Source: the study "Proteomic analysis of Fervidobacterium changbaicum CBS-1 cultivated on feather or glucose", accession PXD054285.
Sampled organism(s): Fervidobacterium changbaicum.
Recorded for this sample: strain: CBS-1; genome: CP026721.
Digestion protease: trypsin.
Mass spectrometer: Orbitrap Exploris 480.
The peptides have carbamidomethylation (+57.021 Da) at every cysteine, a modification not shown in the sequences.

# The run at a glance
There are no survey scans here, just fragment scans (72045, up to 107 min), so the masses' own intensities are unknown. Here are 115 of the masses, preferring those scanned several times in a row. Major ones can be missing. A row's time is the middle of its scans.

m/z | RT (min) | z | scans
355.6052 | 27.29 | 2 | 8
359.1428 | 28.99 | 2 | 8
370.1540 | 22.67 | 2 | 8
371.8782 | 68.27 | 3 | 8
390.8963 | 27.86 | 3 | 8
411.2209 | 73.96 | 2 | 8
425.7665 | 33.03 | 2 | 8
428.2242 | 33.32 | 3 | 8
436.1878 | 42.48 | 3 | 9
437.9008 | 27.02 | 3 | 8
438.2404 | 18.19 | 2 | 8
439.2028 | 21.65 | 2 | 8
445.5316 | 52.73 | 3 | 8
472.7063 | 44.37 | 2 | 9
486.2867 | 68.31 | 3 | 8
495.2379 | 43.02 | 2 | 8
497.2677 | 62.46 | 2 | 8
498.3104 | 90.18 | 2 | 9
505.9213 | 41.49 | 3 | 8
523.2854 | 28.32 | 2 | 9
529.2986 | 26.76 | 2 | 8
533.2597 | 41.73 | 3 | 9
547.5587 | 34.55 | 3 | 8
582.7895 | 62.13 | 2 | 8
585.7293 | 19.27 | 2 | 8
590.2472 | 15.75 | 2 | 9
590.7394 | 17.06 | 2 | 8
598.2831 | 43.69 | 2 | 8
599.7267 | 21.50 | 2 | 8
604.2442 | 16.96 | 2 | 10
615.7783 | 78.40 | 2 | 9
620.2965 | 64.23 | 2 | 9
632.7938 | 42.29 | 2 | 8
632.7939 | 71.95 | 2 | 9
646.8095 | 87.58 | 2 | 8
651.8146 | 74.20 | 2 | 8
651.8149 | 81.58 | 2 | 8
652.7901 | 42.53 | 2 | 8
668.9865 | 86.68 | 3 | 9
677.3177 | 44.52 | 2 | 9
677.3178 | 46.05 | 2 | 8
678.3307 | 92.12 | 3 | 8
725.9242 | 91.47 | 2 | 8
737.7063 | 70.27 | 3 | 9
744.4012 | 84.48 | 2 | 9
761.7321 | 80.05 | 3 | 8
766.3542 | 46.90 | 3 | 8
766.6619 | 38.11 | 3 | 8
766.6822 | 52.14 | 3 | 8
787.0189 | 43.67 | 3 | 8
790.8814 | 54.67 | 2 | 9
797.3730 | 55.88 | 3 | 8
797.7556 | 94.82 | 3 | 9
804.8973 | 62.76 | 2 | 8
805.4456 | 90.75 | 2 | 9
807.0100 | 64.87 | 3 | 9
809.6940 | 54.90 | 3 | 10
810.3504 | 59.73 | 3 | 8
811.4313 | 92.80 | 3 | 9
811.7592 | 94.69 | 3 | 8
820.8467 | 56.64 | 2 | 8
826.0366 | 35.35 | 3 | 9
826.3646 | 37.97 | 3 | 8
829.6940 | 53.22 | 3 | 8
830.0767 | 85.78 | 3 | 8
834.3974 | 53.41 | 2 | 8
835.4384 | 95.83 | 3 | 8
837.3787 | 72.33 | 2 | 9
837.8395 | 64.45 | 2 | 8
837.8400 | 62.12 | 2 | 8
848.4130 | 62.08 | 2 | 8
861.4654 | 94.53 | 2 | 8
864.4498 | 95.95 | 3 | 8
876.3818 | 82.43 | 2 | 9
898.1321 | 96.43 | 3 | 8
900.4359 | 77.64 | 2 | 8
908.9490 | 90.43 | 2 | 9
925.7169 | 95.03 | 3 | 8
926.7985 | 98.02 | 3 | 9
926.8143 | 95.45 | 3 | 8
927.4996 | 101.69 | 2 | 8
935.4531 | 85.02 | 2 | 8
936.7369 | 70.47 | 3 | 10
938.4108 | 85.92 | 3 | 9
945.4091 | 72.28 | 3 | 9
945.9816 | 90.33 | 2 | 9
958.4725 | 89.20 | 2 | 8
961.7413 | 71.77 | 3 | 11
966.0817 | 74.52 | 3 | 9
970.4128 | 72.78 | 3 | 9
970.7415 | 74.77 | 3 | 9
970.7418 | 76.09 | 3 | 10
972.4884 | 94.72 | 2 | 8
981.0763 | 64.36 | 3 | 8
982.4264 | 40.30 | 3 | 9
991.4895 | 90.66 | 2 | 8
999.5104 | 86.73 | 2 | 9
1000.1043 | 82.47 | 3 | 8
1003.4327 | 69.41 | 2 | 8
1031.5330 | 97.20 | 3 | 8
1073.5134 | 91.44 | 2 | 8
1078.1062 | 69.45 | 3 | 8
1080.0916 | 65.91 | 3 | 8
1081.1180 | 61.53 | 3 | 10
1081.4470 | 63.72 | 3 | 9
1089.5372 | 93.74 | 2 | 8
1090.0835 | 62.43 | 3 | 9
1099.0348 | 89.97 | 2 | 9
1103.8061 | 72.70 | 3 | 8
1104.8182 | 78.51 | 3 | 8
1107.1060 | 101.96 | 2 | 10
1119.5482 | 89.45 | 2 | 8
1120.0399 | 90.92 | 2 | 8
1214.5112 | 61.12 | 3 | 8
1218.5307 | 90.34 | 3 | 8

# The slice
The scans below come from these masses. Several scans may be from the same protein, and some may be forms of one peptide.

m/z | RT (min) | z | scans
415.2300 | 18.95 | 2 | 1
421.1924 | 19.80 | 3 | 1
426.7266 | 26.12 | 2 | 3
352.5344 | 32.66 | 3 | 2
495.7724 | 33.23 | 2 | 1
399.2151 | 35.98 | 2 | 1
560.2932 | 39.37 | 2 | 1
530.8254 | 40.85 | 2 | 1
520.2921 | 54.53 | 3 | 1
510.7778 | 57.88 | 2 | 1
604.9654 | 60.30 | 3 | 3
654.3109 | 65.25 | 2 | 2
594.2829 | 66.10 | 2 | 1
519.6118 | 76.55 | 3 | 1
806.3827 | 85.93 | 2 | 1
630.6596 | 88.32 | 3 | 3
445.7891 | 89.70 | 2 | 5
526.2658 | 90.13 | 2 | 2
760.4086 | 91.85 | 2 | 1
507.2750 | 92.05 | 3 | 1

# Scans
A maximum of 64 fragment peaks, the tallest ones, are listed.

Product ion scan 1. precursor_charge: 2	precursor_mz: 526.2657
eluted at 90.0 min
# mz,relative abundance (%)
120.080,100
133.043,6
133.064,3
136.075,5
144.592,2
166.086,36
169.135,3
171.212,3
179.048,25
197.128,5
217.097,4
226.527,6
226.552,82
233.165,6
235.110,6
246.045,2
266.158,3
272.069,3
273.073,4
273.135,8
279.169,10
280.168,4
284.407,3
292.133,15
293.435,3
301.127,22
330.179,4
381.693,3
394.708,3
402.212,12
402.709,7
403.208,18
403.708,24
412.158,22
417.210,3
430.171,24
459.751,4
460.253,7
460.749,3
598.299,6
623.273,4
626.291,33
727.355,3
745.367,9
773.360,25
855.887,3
Ion assignments: 166.09 -> y1+; 279.17 -> y2+; 301.13 -> b2+; 430.17 -> b3+; 626.29 -> b5+; 773.36 -> b6+; 412.16 -> b3-H2O+; 273.14 -> a2+; 598.30 -> a5+; 745.37 -> a6+; 169.14 -> internal-PV-CO; 197.13 -> internal-PV; 120.08 -> immonium F; 136.08 -> immonium Y
Match: HYEPVFLF
Probability: 98%
Source protein: DNA replication and repair protein RecF (recF, A0ABX5QS01)

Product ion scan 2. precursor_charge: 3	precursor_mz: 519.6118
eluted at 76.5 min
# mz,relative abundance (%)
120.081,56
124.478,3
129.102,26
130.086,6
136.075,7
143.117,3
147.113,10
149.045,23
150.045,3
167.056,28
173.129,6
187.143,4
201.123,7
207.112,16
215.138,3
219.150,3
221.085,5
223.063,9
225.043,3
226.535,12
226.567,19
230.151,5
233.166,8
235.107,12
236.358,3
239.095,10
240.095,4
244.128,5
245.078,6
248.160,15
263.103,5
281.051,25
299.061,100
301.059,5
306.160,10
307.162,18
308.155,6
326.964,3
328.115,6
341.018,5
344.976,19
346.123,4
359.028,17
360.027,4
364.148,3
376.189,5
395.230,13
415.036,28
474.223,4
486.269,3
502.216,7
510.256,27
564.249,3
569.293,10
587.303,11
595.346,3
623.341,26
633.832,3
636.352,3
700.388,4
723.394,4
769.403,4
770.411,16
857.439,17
Ion assignments: 147.11 -> y1+; 248.16 -> y2+; 395.23 -> y3+; 510.26 -> y4+; 623.34 -> y5+; 770.41 -> y6+; 857.44 -> y7+; 587.30 -> b5+; 700.39 -> b6+; 129.10 -> y1-H2O+; 130.09 -> y1-NH3+; 230.15 -> y2-H2O+; 569.29 -> b5-H2O+; 769.40 -> b7-H2O+; 328.12 -> internal-DET-H2O; 346.12 -> internal-DET; 364.15 -> internal-DFT; 376.19 -> internal-FID; 474.22 -> internal-KDET; 120.08 -> immonium F
Match: LKDETLSFIDFTK
Probability: 99%
Source protein: Citrate transporter (CBS1_02195, A0ABX5QQB7)

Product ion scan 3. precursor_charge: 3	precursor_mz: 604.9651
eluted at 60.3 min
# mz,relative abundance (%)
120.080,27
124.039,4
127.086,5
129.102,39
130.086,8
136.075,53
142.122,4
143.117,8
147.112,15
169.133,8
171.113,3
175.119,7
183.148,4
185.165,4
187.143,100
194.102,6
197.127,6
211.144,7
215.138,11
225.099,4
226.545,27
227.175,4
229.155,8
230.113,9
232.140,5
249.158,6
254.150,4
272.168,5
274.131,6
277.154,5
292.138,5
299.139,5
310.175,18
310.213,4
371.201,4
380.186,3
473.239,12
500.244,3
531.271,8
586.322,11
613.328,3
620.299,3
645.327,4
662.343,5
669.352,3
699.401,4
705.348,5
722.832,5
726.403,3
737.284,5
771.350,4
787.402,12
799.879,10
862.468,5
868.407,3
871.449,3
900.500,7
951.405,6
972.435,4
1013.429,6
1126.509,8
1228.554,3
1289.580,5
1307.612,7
Ion assignments: 147.11 -> y1+; 310.18 -> y2+; 473.24 -> y3+; 586.32 -> y4+; 699.40 -> y5+; 862.47 -> y6+; 1307.61 -> y10+; 722.83 -> y11++; 799.88 -> y13++; 215.14 -> b2+; 951.41 -> b9+; 129.10 -> y1-H2O+; 130.09 -> y1-NH3+; 197.13 -> b2-H2O+; 254.15 -> b3-H2O+; 187.14 -> a2+; 143.12 -> internal-IG-CO; 171.11 -> internal-IG; 225.10 -> internal-HS; 227.18 -> internal-LL; 249.16 -> internal-YL-CO; 277.15 -> internal-YL; 292.14 -> internal-GPH; 136.08 -> immonium Y
Match: TIGPHSQDDYLLYYK
Probability: 99%
Source protein: DNA replication and repair protein RecF (recF, A0ABX5QS01)

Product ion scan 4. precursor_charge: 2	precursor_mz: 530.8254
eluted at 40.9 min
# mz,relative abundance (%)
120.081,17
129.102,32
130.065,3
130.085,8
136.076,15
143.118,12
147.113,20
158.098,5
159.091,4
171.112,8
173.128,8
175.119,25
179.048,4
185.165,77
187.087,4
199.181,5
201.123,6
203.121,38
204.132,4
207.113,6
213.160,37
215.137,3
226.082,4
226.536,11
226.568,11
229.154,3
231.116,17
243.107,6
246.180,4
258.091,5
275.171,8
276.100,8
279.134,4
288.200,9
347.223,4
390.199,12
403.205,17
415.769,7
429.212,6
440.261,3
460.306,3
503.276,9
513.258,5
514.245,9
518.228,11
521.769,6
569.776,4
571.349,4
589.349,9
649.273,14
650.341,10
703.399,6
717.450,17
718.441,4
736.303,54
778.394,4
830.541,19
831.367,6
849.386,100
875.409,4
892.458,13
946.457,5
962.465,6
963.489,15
Ion assignments: 147.11 -> y1+; 246.18 -> y2+; 347.22 -> y3+; 460.31 -> y4+; 589.35 -> y5+; 717.45 -> y6+; 830.54 -> y7+; 415.77 -> y7++; 231.12 -> b2+; 129.10 -> y1-H2O+; 130.09 -> y1-NH3+; 229.15 -> y2-NH3+; 571.35 -> y5-H2O+; 203.12 -> a2+
Match: MVIKELTVK
Probability: 99%
Source protein: DNA replication and repair protein RecF (recF, A0ABX5QS01)

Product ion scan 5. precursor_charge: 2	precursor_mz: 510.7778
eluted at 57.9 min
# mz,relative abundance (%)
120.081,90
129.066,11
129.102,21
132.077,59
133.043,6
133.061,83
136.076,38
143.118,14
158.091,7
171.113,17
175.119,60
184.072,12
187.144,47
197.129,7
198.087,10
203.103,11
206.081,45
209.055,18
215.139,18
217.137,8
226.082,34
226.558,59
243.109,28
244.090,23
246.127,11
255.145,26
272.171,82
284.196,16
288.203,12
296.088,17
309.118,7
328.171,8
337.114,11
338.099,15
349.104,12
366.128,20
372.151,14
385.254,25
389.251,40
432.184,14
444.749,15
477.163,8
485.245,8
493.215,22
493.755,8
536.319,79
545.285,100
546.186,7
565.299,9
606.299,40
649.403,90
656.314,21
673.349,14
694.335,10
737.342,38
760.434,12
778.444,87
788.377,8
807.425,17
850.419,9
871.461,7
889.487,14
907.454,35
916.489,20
Ion assignments: 175.12 -> y1+; 288.20 -> y2+; 389.25 -> y3+; 536.32 -> y4+; 649.40 -> y5+; 778.44 -> y6+; 243.11 -> b2+; 372.15 -> b3+; 158.09 -> y1-NH3+; 760.43 -> y6-H2O+; 444.75 -> y7-H2O++; 226.08 -> b2-NH3+; 120.08 -> immonium F
Match: NQELFTIR
Probability: 99%
Source protein: FMN-binding protein (CBS1_01475, A0ABX5QQ46)

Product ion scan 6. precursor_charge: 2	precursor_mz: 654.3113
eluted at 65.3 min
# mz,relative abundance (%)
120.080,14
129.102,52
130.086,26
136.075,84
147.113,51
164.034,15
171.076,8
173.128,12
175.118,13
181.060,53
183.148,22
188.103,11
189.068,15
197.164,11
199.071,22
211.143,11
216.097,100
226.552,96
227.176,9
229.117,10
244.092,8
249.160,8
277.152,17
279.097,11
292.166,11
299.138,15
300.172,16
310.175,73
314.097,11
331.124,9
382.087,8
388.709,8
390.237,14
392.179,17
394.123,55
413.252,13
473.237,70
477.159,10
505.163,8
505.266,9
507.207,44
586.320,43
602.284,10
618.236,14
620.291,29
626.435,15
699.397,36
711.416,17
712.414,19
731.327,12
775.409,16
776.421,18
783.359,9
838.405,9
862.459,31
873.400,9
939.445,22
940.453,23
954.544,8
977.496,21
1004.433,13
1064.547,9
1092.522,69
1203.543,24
Compared with scan 3, this peptide measures about 505.27 Da lighter. The peaks in common include that scan's y1+, y2+, y3+ and y4+.
Ion assignments: 147.11 -> y1+; 310.18 -> y2+; 473.24 -> y3+; 586.32 -> y4+; 977.50 -> y7+; 1092.52 -> y8+; 216.10 -> b2+; 331.12 -> b3+; 129.10 -> y1-H2O+; 130.09 -> y1-NH3+; 292.17 -> y2-H2O+; 1203.54 -> y9-NH3+; 602.28 -> y9-NH3++; 199.07 -> b2-NH3+; 314.10 -> b3-NH3+; 188.10 -> a2+; 227.18 -> internal-LL; 244.09 -> internal-QD; 249.16 -> internal-YL-CO; 277.15 -> internal-YL; 279.10 -> internal-DY; 390.24 -> internal-YLL; 392.18 -> internal-DYL; 394.12 -> internal-DDY; 505.27 -> internal-DYLL; 507.21 -> internal-DDYL; 136.08 -> immonium Y
Match: SQDDYLLYYK
Probability: 99%
Source protein: DNA replication and repair protein RecF (recF, A0ABX5QS01)

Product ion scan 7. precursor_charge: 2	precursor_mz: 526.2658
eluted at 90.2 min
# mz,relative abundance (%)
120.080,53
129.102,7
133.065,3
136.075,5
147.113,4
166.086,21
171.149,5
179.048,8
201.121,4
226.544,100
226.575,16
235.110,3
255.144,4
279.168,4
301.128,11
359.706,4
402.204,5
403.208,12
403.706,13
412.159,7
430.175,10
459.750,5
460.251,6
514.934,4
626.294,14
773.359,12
The same precursor as scan 1 and at about the same time. Shared peaks include scan 1's b2+, b3+, b5+, b6+, y1+ and y2+.
Ion assignments: 166.09 -> y1+; 279.17 -> y2+; 301.13 -> b2+; 430.18 -> b3+; 626.29 -> b5+; 773.36 -> b6+; 412.16 -> b3-H2O+; 120.08 -> immonium F; 136.08 -> immonium Y
Match: HYEPVFLF
Probability: 99%
Source protein: DNA replication and repair protein RecF (recF, A0ABX5QS01)

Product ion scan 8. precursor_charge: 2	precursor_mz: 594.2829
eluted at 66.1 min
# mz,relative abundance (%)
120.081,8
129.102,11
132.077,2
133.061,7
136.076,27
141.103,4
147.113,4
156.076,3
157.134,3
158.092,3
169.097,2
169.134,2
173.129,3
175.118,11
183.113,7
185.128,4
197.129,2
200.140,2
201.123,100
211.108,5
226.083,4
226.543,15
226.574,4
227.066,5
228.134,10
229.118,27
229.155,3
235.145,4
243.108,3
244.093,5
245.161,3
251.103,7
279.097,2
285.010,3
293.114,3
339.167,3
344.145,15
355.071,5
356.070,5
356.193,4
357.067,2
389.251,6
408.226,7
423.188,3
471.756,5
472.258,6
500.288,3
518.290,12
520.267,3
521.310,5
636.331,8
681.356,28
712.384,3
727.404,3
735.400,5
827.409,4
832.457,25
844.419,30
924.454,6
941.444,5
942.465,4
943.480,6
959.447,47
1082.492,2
Ion assignments: 175.12 -> y1+; 389.25 -> y3+; 518.29 -> y4+; 681.36 -> y5+; 844.42 -> y6+; 959.45 -> y7+; 229.12 -> b2+; 344.15 -> b3+; 158.09 -> y1-NH3+; 941.44 -> y7-H2O+; 211.11 -> b2-H2O+; 201.12 -> a2+; 251.10 -> internal-DY-CO; 279.10 -> internal-DY; 293.11 -> internal-YE; 136.08 -> immonium Y
Match: DLDYYETLR
Probability: 99%
Source protein: DNA replication and repair protein RecF (recF, A0ABX5QS01)

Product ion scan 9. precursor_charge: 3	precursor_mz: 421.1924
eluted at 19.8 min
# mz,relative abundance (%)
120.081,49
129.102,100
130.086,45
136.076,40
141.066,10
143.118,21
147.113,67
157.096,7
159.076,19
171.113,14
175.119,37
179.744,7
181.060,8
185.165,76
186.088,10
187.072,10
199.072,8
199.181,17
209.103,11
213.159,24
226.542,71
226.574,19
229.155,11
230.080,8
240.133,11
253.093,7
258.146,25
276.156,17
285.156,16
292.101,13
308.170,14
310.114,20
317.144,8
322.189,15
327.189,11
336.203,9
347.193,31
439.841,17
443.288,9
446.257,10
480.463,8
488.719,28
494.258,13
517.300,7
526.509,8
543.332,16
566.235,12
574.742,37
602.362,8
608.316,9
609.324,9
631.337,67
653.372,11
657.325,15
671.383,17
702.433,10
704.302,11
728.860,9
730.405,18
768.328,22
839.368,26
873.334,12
Ion assignments: 147.11 -> y1+; 276.16 -> y2+; 347.19 -> y3+; 494.26 -> y4+; 768.33 -> y6+; 839.37 -> y7+; 488.72 -> y8++; 574.74 -> y10++; 171.11 -> b2+; 129.10 -> y1-H2O+; 130.09 -> y1-NH3+; 566.24 -> y10-NH3++; 143.12 -> a2+; 258.15 -> a3+; 310.11 -> internal-GDH; 120.08 -> immonium F
Match: IGDHACNFAEK
Probability: 99%
Source protein: Phosphate-specific transport system accessory protein PhoU (phoU, A0ABX5QSU4)

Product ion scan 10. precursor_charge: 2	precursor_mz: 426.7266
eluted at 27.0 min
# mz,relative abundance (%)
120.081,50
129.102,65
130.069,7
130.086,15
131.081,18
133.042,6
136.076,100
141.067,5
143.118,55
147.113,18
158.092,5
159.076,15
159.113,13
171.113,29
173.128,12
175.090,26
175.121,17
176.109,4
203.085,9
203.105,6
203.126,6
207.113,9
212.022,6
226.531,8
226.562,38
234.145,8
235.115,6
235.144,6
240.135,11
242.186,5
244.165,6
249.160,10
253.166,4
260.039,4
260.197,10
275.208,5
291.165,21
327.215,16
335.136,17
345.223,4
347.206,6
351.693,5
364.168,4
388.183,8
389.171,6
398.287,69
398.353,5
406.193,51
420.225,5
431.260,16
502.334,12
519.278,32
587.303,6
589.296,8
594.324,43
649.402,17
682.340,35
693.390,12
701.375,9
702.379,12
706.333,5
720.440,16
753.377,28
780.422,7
Ion assignments: 147.11 -> y1+; 234.15 -> y2+; 291.17 -> y3+; 406.19 -> y4+; 519.28 -> y5+; 682.34 -> y6+; 753.38 -> y7+; 171.11 -> b2+; 706.33 -> b7+; 129.10 -> y1-H2O+; 130.09 -> y1-NH3+; 388.18 -> y4-H2O+; 143.12 -> a2+; 136.08 -> immonium Y
Match: VAYLDGSK
Probability: 99%
Source protein: DNA replication and repair protein RecF (recF, A0ABX5QS01)

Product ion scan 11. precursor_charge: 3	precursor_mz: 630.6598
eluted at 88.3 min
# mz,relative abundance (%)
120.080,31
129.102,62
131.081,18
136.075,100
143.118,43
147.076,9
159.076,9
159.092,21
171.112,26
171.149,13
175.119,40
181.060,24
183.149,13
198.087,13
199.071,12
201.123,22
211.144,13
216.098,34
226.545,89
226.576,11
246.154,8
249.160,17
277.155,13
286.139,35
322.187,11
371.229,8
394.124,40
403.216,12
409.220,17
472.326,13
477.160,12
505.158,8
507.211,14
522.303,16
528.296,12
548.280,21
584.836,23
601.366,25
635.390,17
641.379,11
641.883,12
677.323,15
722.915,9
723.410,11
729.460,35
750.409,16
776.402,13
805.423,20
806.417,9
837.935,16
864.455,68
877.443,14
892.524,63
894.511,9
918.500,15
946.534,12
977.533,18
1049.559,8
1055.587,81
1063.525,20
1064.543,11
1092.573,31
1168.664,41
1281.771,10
Against scan 6, this peptide measures about 582.35 Da heavier. The peaks in common include that scan's b2+. Moved by the same mass: that scan's y1+ to 729.46 (y6+ here), y2+ to 892.52 (y7+ here), y3+ to 1055.59 (y8+ here), y4+ to 1168.66 (y9+ here).
Ion assignments: 175.12 -> y1+; 246.15 -> y2+; 472.33 -> y4+; 601.37 -> y5+; 729.46 -> y6+; 892.52 -> y7+; 1055.59 -> y8+; 528.30 -> y8++; 1168.66 -> y9+; 584.84 -> y9++; 1281.77 -> y10+; 641.38 -> y10++; 722.92 -> y11++; 837.94 -> y13++; 216.10 -> b2+; 198.09 -> b2-H2O+; 199.07 -> b2-NH3+; 371.23 -> internal-KEL; 394.12 -> internal-DDY; 507.21 -> internal-DDYL; 136.08 -> immonium Y; 641.88 -> y10++ isotope; 723.41 -> y11++ isotope
Match: SQDDYLLYYKELLAR
Probability: 99%
Source protein: DNA replication and repair protein RecF (recF, A0ABX5QS01)

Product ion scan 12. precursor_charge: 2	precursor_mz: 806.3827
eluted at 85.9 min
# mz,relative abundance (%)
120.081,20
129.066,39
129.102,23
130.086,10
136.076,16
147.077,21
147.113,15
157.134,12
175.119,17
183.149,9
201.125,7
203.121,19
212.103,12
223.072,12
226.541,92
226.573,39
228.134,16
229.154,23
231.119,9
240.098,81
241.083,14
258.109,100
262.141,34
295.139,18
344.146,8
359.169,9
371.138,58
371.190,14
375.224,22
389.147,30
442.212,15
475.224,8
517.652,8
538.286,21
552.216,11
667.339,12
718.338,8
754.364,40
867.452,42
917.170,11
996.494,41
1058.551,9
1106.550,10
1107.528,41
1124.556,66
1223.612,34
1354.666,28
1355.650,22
Ion assignments: 147.11 -> y1+; 262.14 -> y2+; 375.22 -> y3+; 538.29 -> y4+; 667.34 -> y5+; 754.36 -> y6+; 867.45 -> y7+; 996.49 -> y8+; 1124.56 -> y9+; 1223.61 -> y10+; 1354.67 -> y11+; 258.11 -> b2+; 389.15 -> b3+; 129.10 -> y1-H2O+; 130.09 -> y1-NH3+; 1106.55 -> y9-H2O+; 1107.53 -> y9-NH3+; 240.10 -> b2-H2O+; 241.08 -> b2-NH3+; 371.14 -> b3-H2O+; 201.13 -> internal-LS; 203.12 -> internal-MV-CO; 228.13 -> internal-VQ; 231.12 -> internal-MV; 136.08 -> immonium Y
Match: EQMVQELSEYLDK
Probability: 99%
Source protein: DNA replication and repair protein RecF (recF, A0ABX5QS01)

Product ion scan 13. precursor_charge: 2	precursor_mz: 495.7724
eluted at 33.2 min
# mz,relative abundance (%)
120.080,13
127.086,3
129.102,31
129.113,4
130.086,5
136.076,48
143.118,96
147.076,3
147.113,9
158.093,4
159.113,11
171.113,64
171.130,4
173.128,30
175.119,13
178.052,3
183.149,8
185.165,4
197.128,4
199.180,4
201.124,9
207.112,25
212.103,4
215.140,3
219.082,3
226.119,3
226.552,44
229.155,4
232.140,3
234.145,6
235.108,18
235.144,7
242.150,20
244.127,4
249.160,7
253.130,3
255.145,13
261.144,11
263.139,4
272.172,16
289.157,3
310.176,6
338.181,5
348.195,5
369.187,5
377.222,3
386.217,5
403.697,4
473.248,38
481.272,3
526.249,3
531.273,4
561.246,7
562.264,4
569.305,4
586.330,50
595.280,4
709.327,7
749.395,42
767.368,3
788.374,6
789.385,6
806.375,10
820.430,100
Ion assignments: 175.12 -> y1+; 272.17 -> y2+; 386.22 -> y3+; 473.25 -> y4+; 586.33 -> y5+; 749.40 -> y6+; 820.43 -> y7+; 171.11 -> b2+; 242.15 -> b3+; 158.09 -> y1-NH3+; 255.15 -> y2-NH3+; 369.19 -> y3-NH3+; 569.31 -> y5-NH3+; 143.12 -> a2+; 173.13 -> internal-LS-CO; 201.12 -> internal-LS; 207.11 -> internal-AY-CO; 212.10 -> internal-NP; 235.11 -> internal-AY; 129.11 -> immonium R; 136.08 -> immonium Y
Match: AVAYLSNPR
Probability: 99%
Source protein: DNA replication and repair protein RecF (recF, A0ABX5QS01)

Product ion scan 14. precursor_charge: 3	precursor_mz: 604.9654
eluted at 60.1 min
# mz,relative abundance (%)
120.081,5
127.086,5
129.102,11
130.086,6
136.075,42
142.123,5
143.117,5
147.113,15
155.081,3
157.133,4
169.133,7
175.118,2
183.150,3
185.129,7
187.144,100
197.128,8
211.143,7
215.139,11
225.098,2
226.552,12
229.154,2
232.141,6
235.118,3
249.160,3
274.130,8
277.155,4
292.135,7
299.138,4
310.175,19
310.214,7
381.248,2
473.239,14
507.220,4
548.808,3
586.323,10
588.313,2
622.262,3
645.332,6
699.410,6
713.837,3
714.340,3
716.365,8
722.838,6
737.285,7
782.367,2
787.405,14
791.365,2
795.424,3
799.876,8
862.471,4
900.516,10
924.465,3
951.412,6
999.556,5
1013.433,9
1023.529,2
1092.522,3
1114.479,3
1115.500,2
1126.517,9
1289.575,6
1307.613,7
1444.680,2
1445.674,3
The same precursor as scan 3 and at about the same time. Shared peaks include scan 3's y2+, y3+, y4+, y5+, y6+, y10+, y11++ and y13++.
Ion assignments: 147.11 -> y1+; 310.18 -> y2+; 473.24 -> y3+; 586.32 -> y4+; 699.41 -> y5+; 862.47 -> y6+; 1092.52 -> y8+; 1307.61 -> y10+; 1444.68 -> y11+; 722.84 -> y11++; 799.88 -> y13++; 215.14 -> b2+; 951.41 -> b9+; 1114.48 -> b10+; 129.10 -> y1-H2O+; 130.09 -> y1-NH3+; 713.84 -> y11-H2O++; 791.37 -> y13-NH3++; 197.13 -> b2-H2O+; 187.14 -> a2+; 127.09 -> internal-GP-CO; 155.08 -> internal-GP; 225.10 -> internal-HS; 235.12 -> internal-PH; 249.16 -> internal-YL-CO; 277.16 -> internal-YL; 136.08 -> immonium Y; 714.34 -> y11-H2O++ isotope; 1445.67 -> y11+ isotope
Match: TIGPHSQDDYLLYYK
Probability: 99%
Source protein: DNA replication and repair protein RecF (recF, A0ABX5QS01)

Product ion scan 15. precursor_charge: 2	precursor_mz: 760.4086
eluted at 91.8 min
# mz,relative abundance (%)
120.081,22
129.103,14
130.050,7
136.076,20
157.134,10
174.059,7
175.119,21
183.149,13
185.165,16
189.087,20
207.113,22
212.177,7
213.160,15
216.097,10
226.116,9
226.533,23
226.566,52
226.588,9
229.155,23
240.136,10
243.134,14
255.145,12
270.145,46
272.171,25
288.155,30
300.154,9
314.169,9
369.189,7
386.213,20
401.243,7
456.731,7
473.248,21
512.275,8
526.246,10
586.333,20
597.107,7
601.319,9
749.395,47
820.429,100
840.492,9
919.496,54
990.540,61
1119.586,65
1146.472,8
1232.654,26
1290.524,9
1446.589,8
Relative to scan 13, the neutral mass is about 529.27 Da heavier. Recurring here: scan 13's y1+, y2+, y3+, y4+, y5+, y6+ and y7+.
Ion assignments: 175.12 -> y1+; 272.17 -> y2+; 386.21 -> y3+; 473.25 -> y4+; 586.33 -> y5+; 749.40 -> y6+; 820.43 -> y7+; 919.50 -> y8+; 990.54 -> y9+; 1119.59 -> y10+; 1232.65 -> y11+; 189.09 -> b2+; 288.16 -> b3+; 401.24 -> b4+; 601.32 -> b6+; 255.15 -> y2-NH3+; 369.19 -> y3-NH3+; 270.15 -> b3-H2O+; 512.28 -> b5-H2O+; 185.17 -> internal-VL-CO; 213.16 -> internal-VL; 243.13 -> internal-LE; 300.15 -> internal-EAV; 314.17 -> internal-LEA; 136.08 -> immonium Y
Match: TSVLEAVAYLSNPR
Probability: 99%
Source protein: DNA replication and repair protein RecF (recF, A0ABX5QS01)

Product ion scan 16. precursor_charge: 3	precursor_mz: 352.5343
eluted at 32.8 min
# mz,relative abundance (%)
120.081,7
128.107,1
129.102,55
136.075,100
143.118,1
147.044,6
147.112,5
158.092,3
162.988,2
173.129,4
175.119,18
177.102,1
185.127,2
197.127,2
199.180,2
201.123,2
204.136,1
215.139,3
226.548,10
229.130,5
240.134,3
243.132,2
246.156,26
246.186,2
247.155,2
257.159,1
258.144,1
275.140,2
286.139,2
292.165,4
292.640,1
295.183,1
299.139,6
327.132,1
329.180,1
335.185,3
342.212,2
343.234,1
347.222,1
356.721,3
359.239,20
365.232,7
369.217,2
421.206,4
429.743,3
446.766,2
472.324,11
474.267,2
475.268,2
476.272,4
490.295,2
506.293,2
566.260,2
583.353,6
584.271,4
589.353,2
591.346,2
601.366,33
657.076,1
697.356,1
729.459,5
Compared with scan 11, the neutral mass is about 834.38 Da lighter. Recurring here: that scan's y1+, y2+, y4+, y5+ and y6+.
Ion assignments: 175.12 -> y1+; 246.16 -> y2+; 359.24 -> y3+; 472.32 -> y4+; 601.37 -> y5+; 729.46 -> y6+; 365.23 -> y6++; 446.77 -> y7++; 327.13 -> b2+; 584.27 -> b4+; 292.64 -> b4++; 697.36 -> b5+; 158.09 -> y1-NH3+; 229.13 -> y2-NH3+; 342.21 -> y3-NH3+; 583.35 -> y5-H2O+; 356.72 -> y6-NH3++; 566.26 -> b4-H2O+; 299.14 -> a2+; 185.13 -> internal-LA; 215.14 -> internal-EL-CO; 240.13 -> internal-KE-H2O; 243.13 -> internal-EL; 258.14 -> internal-KE; 292.17 -> internal-YK; 421.21 -> internal-YKE; 136.08 -> immonium Y
Match: YYKELLAR
Probability: 99%
Source protein: DNA replication and repair protein RecF (recF, A0ABX5QS01)

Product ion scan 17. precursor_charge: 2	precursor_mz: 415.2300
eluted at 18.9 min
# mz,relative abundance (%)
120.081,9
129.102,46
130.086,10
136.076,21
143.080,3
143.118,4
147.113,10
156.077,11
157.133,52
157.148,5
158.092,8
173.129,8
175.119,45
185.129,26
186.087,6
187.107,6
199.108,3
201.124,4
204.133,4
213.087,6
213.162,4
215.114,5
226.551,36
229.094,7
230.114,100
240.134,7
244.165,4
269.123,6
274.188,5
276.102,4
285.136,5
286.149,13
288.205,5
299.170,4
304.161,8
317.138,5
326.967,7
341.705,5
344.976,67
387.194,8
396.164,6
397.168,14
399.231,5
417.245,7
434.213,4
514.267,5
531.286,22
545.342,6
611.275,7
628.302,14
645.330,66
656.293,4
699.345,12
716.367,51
Ion assignments: 175.12 -> y1+; 304.16 -> y2+; 417.25 -> y3+; 531.29 -> y4+; 645.33 -> y5+; 716.37 -> y6+; 185.13 -> b2+; 299.17 -> b3+; 158.09 -> y1-NH3+; 286.15 -> y2-H2O+; 399.23 -> y3-H2O+; 514.27 -> y4-NH3+; 628.30 -> y5-NH3+; 699.35 -> y6-NH3+; 157.13 -> a2+; 186.09 -> internal-AN; 229.09 -> internal-NN
Match: LANNLER
Probability: 99%
Source protein: Phosphate-specific transport system accessory protein PhoU (phoU, A0ABX5QSU4)

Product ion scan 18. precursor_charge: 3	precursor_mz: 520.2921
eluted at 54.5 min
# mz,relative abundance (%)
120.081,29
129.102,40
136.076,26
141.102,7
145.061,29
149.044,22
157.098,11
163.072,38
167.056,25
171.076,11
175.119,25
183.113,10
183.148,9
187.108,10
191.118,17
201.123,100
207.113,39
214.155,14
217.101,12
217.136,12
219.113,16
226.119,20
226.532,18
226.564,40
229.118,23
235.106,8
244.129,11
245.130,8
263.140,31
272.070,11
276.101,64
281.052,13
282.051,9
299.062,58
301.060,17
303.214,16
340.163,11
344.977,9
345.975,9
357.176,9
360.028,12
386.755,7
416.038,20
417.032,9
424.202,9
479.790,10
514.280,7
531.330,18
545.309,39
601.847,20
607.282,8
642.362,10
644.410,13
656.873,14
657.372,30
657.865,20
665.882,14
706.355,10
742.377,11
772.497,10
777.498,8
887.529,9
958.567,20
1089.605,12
Ion assignments: 175.12 -> y1+; 303.21 -> y2+; 531.33 -> y4+; 644.41 -> y5+; 772.50 -> y6+; 386.76 -> y6++; 887.53 -> y7+; 958.57 -> y8+; 479.79 -> y8++; 1089.61 -> y9+; 545.31 -> y9++; 601.85 -> y10++; 665.88 -> y11++; 229.12 -> b2+; 357.18 -> b3+; 656.87 -> y11-H2O++; 657.37 -> y11-NH3++; 201.12 -> a2+
Match: DLQIMADKIVEKR
Probability: 99%
Source protein: DNA replication and repair protein RecF (recF, A0ABX5QS01)

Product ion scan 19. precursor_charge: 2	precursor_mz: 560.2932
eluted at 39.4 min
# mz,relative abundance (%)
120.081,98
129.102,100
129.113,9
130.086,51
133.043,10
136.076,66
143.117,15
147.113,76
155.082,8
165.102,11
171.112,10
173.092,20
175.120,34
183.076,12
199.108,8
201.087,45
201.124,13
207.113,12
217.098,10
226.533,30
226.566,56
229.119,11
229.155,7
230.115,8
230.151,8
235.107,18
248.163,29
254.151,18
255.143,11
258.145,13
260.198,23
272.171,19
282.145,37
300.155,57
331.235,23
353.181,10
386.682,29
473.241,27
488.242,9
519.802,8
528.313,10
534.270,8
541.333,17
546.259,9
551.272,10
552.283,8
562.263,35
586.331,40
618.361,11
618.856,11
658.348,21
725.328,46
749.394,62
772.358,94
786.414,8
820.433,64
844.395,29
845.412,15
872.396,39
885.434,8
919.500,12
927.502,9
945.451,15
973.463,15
Compared with scan 13, this peptide measures about 129.04 Da heavier. Shared peaks include scan 13's y1+, y2+, y4+, y5+, y6+ and y7+. Moved by the same mass: scan 13's b2+ to 300.16 (b3+ here).
Ion assignments: 175.12 -> y1+; 272.17 -> y2+; 473.24 -> y4+; 586.33 -> y5+; 749.39 -> y6+; 820.43 -> y7+; 919.50 -> y8+; 201.09 -> b2+; 300.16 -> b3+; 255.14 -> y2-NH3+; 183.08 -> b2-H2O+; 282.15 -> b3-H2O+; 353.18 -> b4-H2O+; 173.09 -> a2+; 129.11 -> immonium R; 136.08 -> immonium Y
Match: EAVAYLSNPR
Probability: 99%
Source protein: DNA replication and repair protein RecF (recF, A0ABX5QS01)

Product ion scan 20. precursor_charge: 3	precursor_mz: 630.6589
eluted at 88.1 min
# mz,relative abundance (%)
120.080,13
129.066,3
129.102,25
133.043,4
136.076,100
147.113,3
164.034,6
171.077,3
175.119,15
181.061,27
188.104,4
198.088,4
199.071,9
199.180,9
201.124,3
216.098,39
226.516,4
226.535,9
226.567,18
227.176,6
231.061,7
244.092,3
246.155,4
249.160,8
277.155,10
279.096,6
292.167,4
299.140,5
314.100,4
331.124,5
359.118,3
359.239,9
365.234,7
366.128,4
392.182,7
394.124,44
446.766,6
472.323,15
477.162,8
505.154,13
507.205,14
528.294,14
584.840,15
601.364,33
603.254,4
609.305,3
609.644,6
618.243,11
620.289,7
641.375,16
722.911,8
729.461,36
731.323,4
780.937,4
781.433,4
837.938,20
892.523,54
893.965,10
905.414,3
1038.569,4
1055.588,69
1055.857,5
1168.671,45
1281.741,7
Same precursor as scan 11 and at about the same time. Recurring here: scan 11's y7+, y8+, y8++, y9+, y9++, y10++, y11++ and y13++.
Ion assignments: 175.12 -> y1+; 246.16 -> y2+; 359.24 -> y3+; 472.32 -> y4+; 601.36 -> y5+; 729.46 -> y6+; 365.23 -> y6++; 892.52 -> y7+; 446.77 -> y7++; 1055.59 -> y8+; 528.29 -> y8++; 1168.67 -> y9+; 584.84 -> y9++; 1281.74 -> y10+; 641.38 -> y10++; 722.91 -> y11++; 837.94 -> y13++; 216.10 -> b2+; 331.12 -> b3+; 1038.57 -> y8-NH3+; 198.09 -> b2-H2O+; 199.07 -> b2-NH3+; 314.10 -> b3-NH3+; 188.10 -> a2+; 199.18 -> internal-LL-CO; 227.18 -> internal-LL; 231.06 -> internal-DD; 244.09 -> internal-QD; 249.16 -> internal-YL-CO; 277.16 -> internal-YL; 279.10 -> internal-DY; 292.17 -> internal-YK; 359.12 -> internal-QDD; 392.18 -> internal-DYL; 394.12 -> internal-DDY; 507.21 -> internal-DDYL; 136.08 -> immonium Y
Match: SQDDYLLYYKELLAR
Probability: 99%
Source protein: DNA replication and repair protein RecF (recF, A0ABX5QS01)

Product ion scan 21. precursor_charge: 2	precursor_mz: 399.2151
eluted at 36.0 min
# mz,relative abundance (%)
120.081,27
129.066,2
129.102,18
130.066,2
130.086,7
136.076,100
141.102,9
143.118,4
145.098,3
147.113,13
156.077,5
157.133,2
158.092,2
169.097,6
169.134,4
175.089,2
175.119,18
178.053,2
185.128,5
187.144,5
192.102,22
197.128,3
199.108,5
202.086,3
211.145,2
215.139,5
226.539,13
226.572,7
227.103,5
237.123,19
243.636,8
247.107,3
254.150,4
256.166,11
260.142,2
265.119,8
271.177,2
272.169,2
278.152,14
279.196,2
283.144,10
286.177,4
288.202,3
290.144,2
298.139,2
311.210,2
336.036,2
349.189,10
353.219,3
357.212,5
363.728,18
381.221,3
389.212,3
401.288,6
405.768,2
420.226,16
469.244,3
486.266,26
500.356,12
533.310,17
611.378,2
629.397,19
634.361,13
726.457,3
Ion assignments: 147.11 -> y1+; 278.15 -> y2+; 349.19 -> y3+; 420.23 -> y4+; 533.31 -> y5+; 634.36 -> y6+; 265.12 -> b2+; 129.10 -> y1-H2O+; 130.09 -> y1-NH3+; 260.14 -> y2-H2O+; 247.11 -> b2-H2O+; 237.12 -> a2+; 256.17 -> internal-IAA; 286.18 -> internal-TIA; 357.21 -> internal-TIAA; 136.08 -> immonium Y
Match: YTIAAMK
Probability: 99%
Source protein: Phosphate-specific transport system accessory protein PhoU (phoU, A0ABX5QSU4)

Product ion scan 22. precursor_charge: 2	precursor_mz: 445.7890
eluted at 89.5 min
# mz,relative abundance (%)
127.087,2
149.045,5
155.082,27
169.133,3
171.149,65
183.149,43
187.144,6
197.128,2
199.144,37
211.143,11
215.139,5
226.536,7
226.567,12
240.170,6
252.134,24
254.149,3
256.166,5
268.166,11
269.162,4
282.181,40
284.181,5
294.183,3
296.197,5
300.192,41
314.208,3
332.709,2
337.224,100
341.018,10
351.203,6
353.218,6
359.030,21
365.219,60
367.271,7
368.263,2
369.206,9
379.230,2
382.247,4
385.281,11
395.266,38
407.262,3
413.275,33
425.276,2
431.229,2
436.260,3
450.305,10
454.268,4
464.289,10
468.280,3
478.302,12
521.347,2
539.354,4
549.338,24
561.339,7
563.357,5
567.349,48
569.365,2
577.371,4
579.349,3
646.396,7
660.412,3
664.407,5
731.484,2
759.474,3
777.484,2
Ion assignments: 294.18 -> y2+; 365.22 -> y3+; 478.30 -> y4+; 577.37 -> y5+; 777.48 -> y7+; 314.21 -> b3+; 413.28 -> b4+; 759.47 -> y7-H2O+; 296.20 -> b3-H2O+; 395.27 -> b4-H2O+; 385.28 -> a4+; 282.18 -> internal-SIV-H2O; 300.19 -> internal-SIV
Match: LSIVLAFK
Probability: 75%
Runners-up: LISVLAFK 20%
These differ by one swap of neighbours.
Source protein: DNA replication and repair protein RecF (recF, A0ABX5QS01), if the peptide is right

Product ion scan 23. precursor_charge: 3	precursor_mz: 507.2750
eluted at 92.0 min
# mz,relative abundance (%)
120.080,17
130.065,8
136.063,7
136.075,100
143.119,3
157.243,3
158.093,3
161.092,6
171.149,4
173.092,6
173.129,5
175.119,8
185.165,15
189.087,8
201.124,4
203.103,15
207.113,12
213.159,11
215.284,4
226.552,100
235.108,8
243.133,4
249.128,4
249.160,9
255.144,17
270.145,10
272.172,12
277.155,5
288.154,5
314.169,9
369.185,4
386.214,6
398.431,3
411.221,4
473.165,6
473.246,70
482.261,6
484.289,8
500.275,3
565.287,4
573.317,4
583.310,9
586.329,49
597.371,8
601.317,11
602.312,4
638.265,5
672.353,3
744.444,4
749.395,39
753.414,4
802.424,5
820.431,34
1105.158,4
The same neutral mass as scan 15, in a different charge state and at about the same time. Recurring here: scan 15's b6+, y1+, y2+, y3+, y4+, y5+, y6+ and y7+.
Ion assignments: 175.12 -> y1+; 272.17 -> y2+; 386.21 -> y3+; 473.25 -> y4+; 586.33 -> y5+; 749.40 -> y6+; 820.43 -> y7+; 189.09 -> b2+; 288.15 -> b3+; 601.32 -> b6+; 158.09 -> y1-NH3+; 255.14 -> y2-NH3+; 369.19 -> y3-NH3+; 802.42 -> y7-H2O+; 270.15 -> b3-H2O+; 583.31 -> b6-H2O+; 753.41 -> b8-H2O+; 161.09 -> a2+; 173.13 -> internal-LS-CO; 185.17 -> internal-VL-CO; 201.12 -> internal-LS; 207.11 -> internal-AY-CO; 213.16 -> internal-VL; 235.11 -> internal-AY; 243.13 -> internal-LE; 249.16 -> internal-YL-CO; 277.16 -> internal-YL; 314.17 -> internal-LEA; 136.08 -> immonium Y
Match: TSVLEAVAYLSNPR
Probability: 99%
Source protein: DNA replication and repair protein RecF (recF, A0ABX5QS01)

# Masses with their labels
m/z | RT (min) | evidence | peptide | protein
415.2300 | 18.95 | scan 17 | LANNLER | phoU
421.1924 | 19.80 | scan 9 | IGDHACNFAEK | phoU
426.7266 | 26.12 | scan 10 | VAYLDGSK | recF
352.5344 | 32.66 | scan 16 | YYKELLAR | recF
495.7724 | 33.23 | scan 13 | AVAYLSNPR | recF
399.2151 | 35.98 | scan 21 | YTIAAMK | phoU
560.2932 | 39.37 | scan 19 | EAVAYLSNPR | recF
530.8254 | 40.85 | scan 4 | MVIKELTVK | recF
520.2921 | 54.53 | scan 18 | DLQIMADKIVEKR | recF
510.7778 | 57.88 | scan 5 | NQELFTIR | FMN-binding protein (A0ABX5QQ46)
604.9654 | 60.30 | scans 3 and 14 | TIGPHSQDDYLLYYK | recF
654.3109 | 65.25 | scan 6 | SQDDYLLYYK | recF
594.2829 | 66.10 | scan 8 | DLDYYETLR | recF
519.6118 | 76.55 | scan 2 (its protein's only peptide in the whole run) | LKDETLSFIDFTK | Citrate transporter (A0ABX5QQB7) (rests on one peptide)
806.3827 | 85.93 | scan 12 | EQMVQELSEYLDK | recF
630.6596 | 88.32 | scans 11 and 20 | SQDDYLLYYKELLAR | recF
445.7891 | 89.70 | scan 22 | LSIVLAFK (uncertain) | recF, if the peptide is right
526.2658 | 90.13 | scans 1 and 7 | HYEPVFLF | recF
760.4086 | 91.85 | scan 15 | TSVLEAVAYLSNPR | recF
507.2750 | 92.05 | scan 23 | TSVLEAVAYLSNPR | recF

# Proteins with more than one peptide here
- Scans 1, 3, 4, 6, 7, 8, 10, 11, 12, 13, 14, 15, 16, 18, 19, 20 and 23: 13 peptides of DNA replication and repair protein RecF (recF, A0ABX5QS01). These scans cover residues 6-14, 42-55, 102-109, 152-160, 191-216, 245-264 and 292-299 of its 342 residues. Scan 22 may belong here too.
- Scans 9, 17 and 21: 3 peptides of Phosphate-specific transport system accessory protein PhoU (phoU, A0ABX5QSU4). These scans cover residues 82-106 of its 215 residues.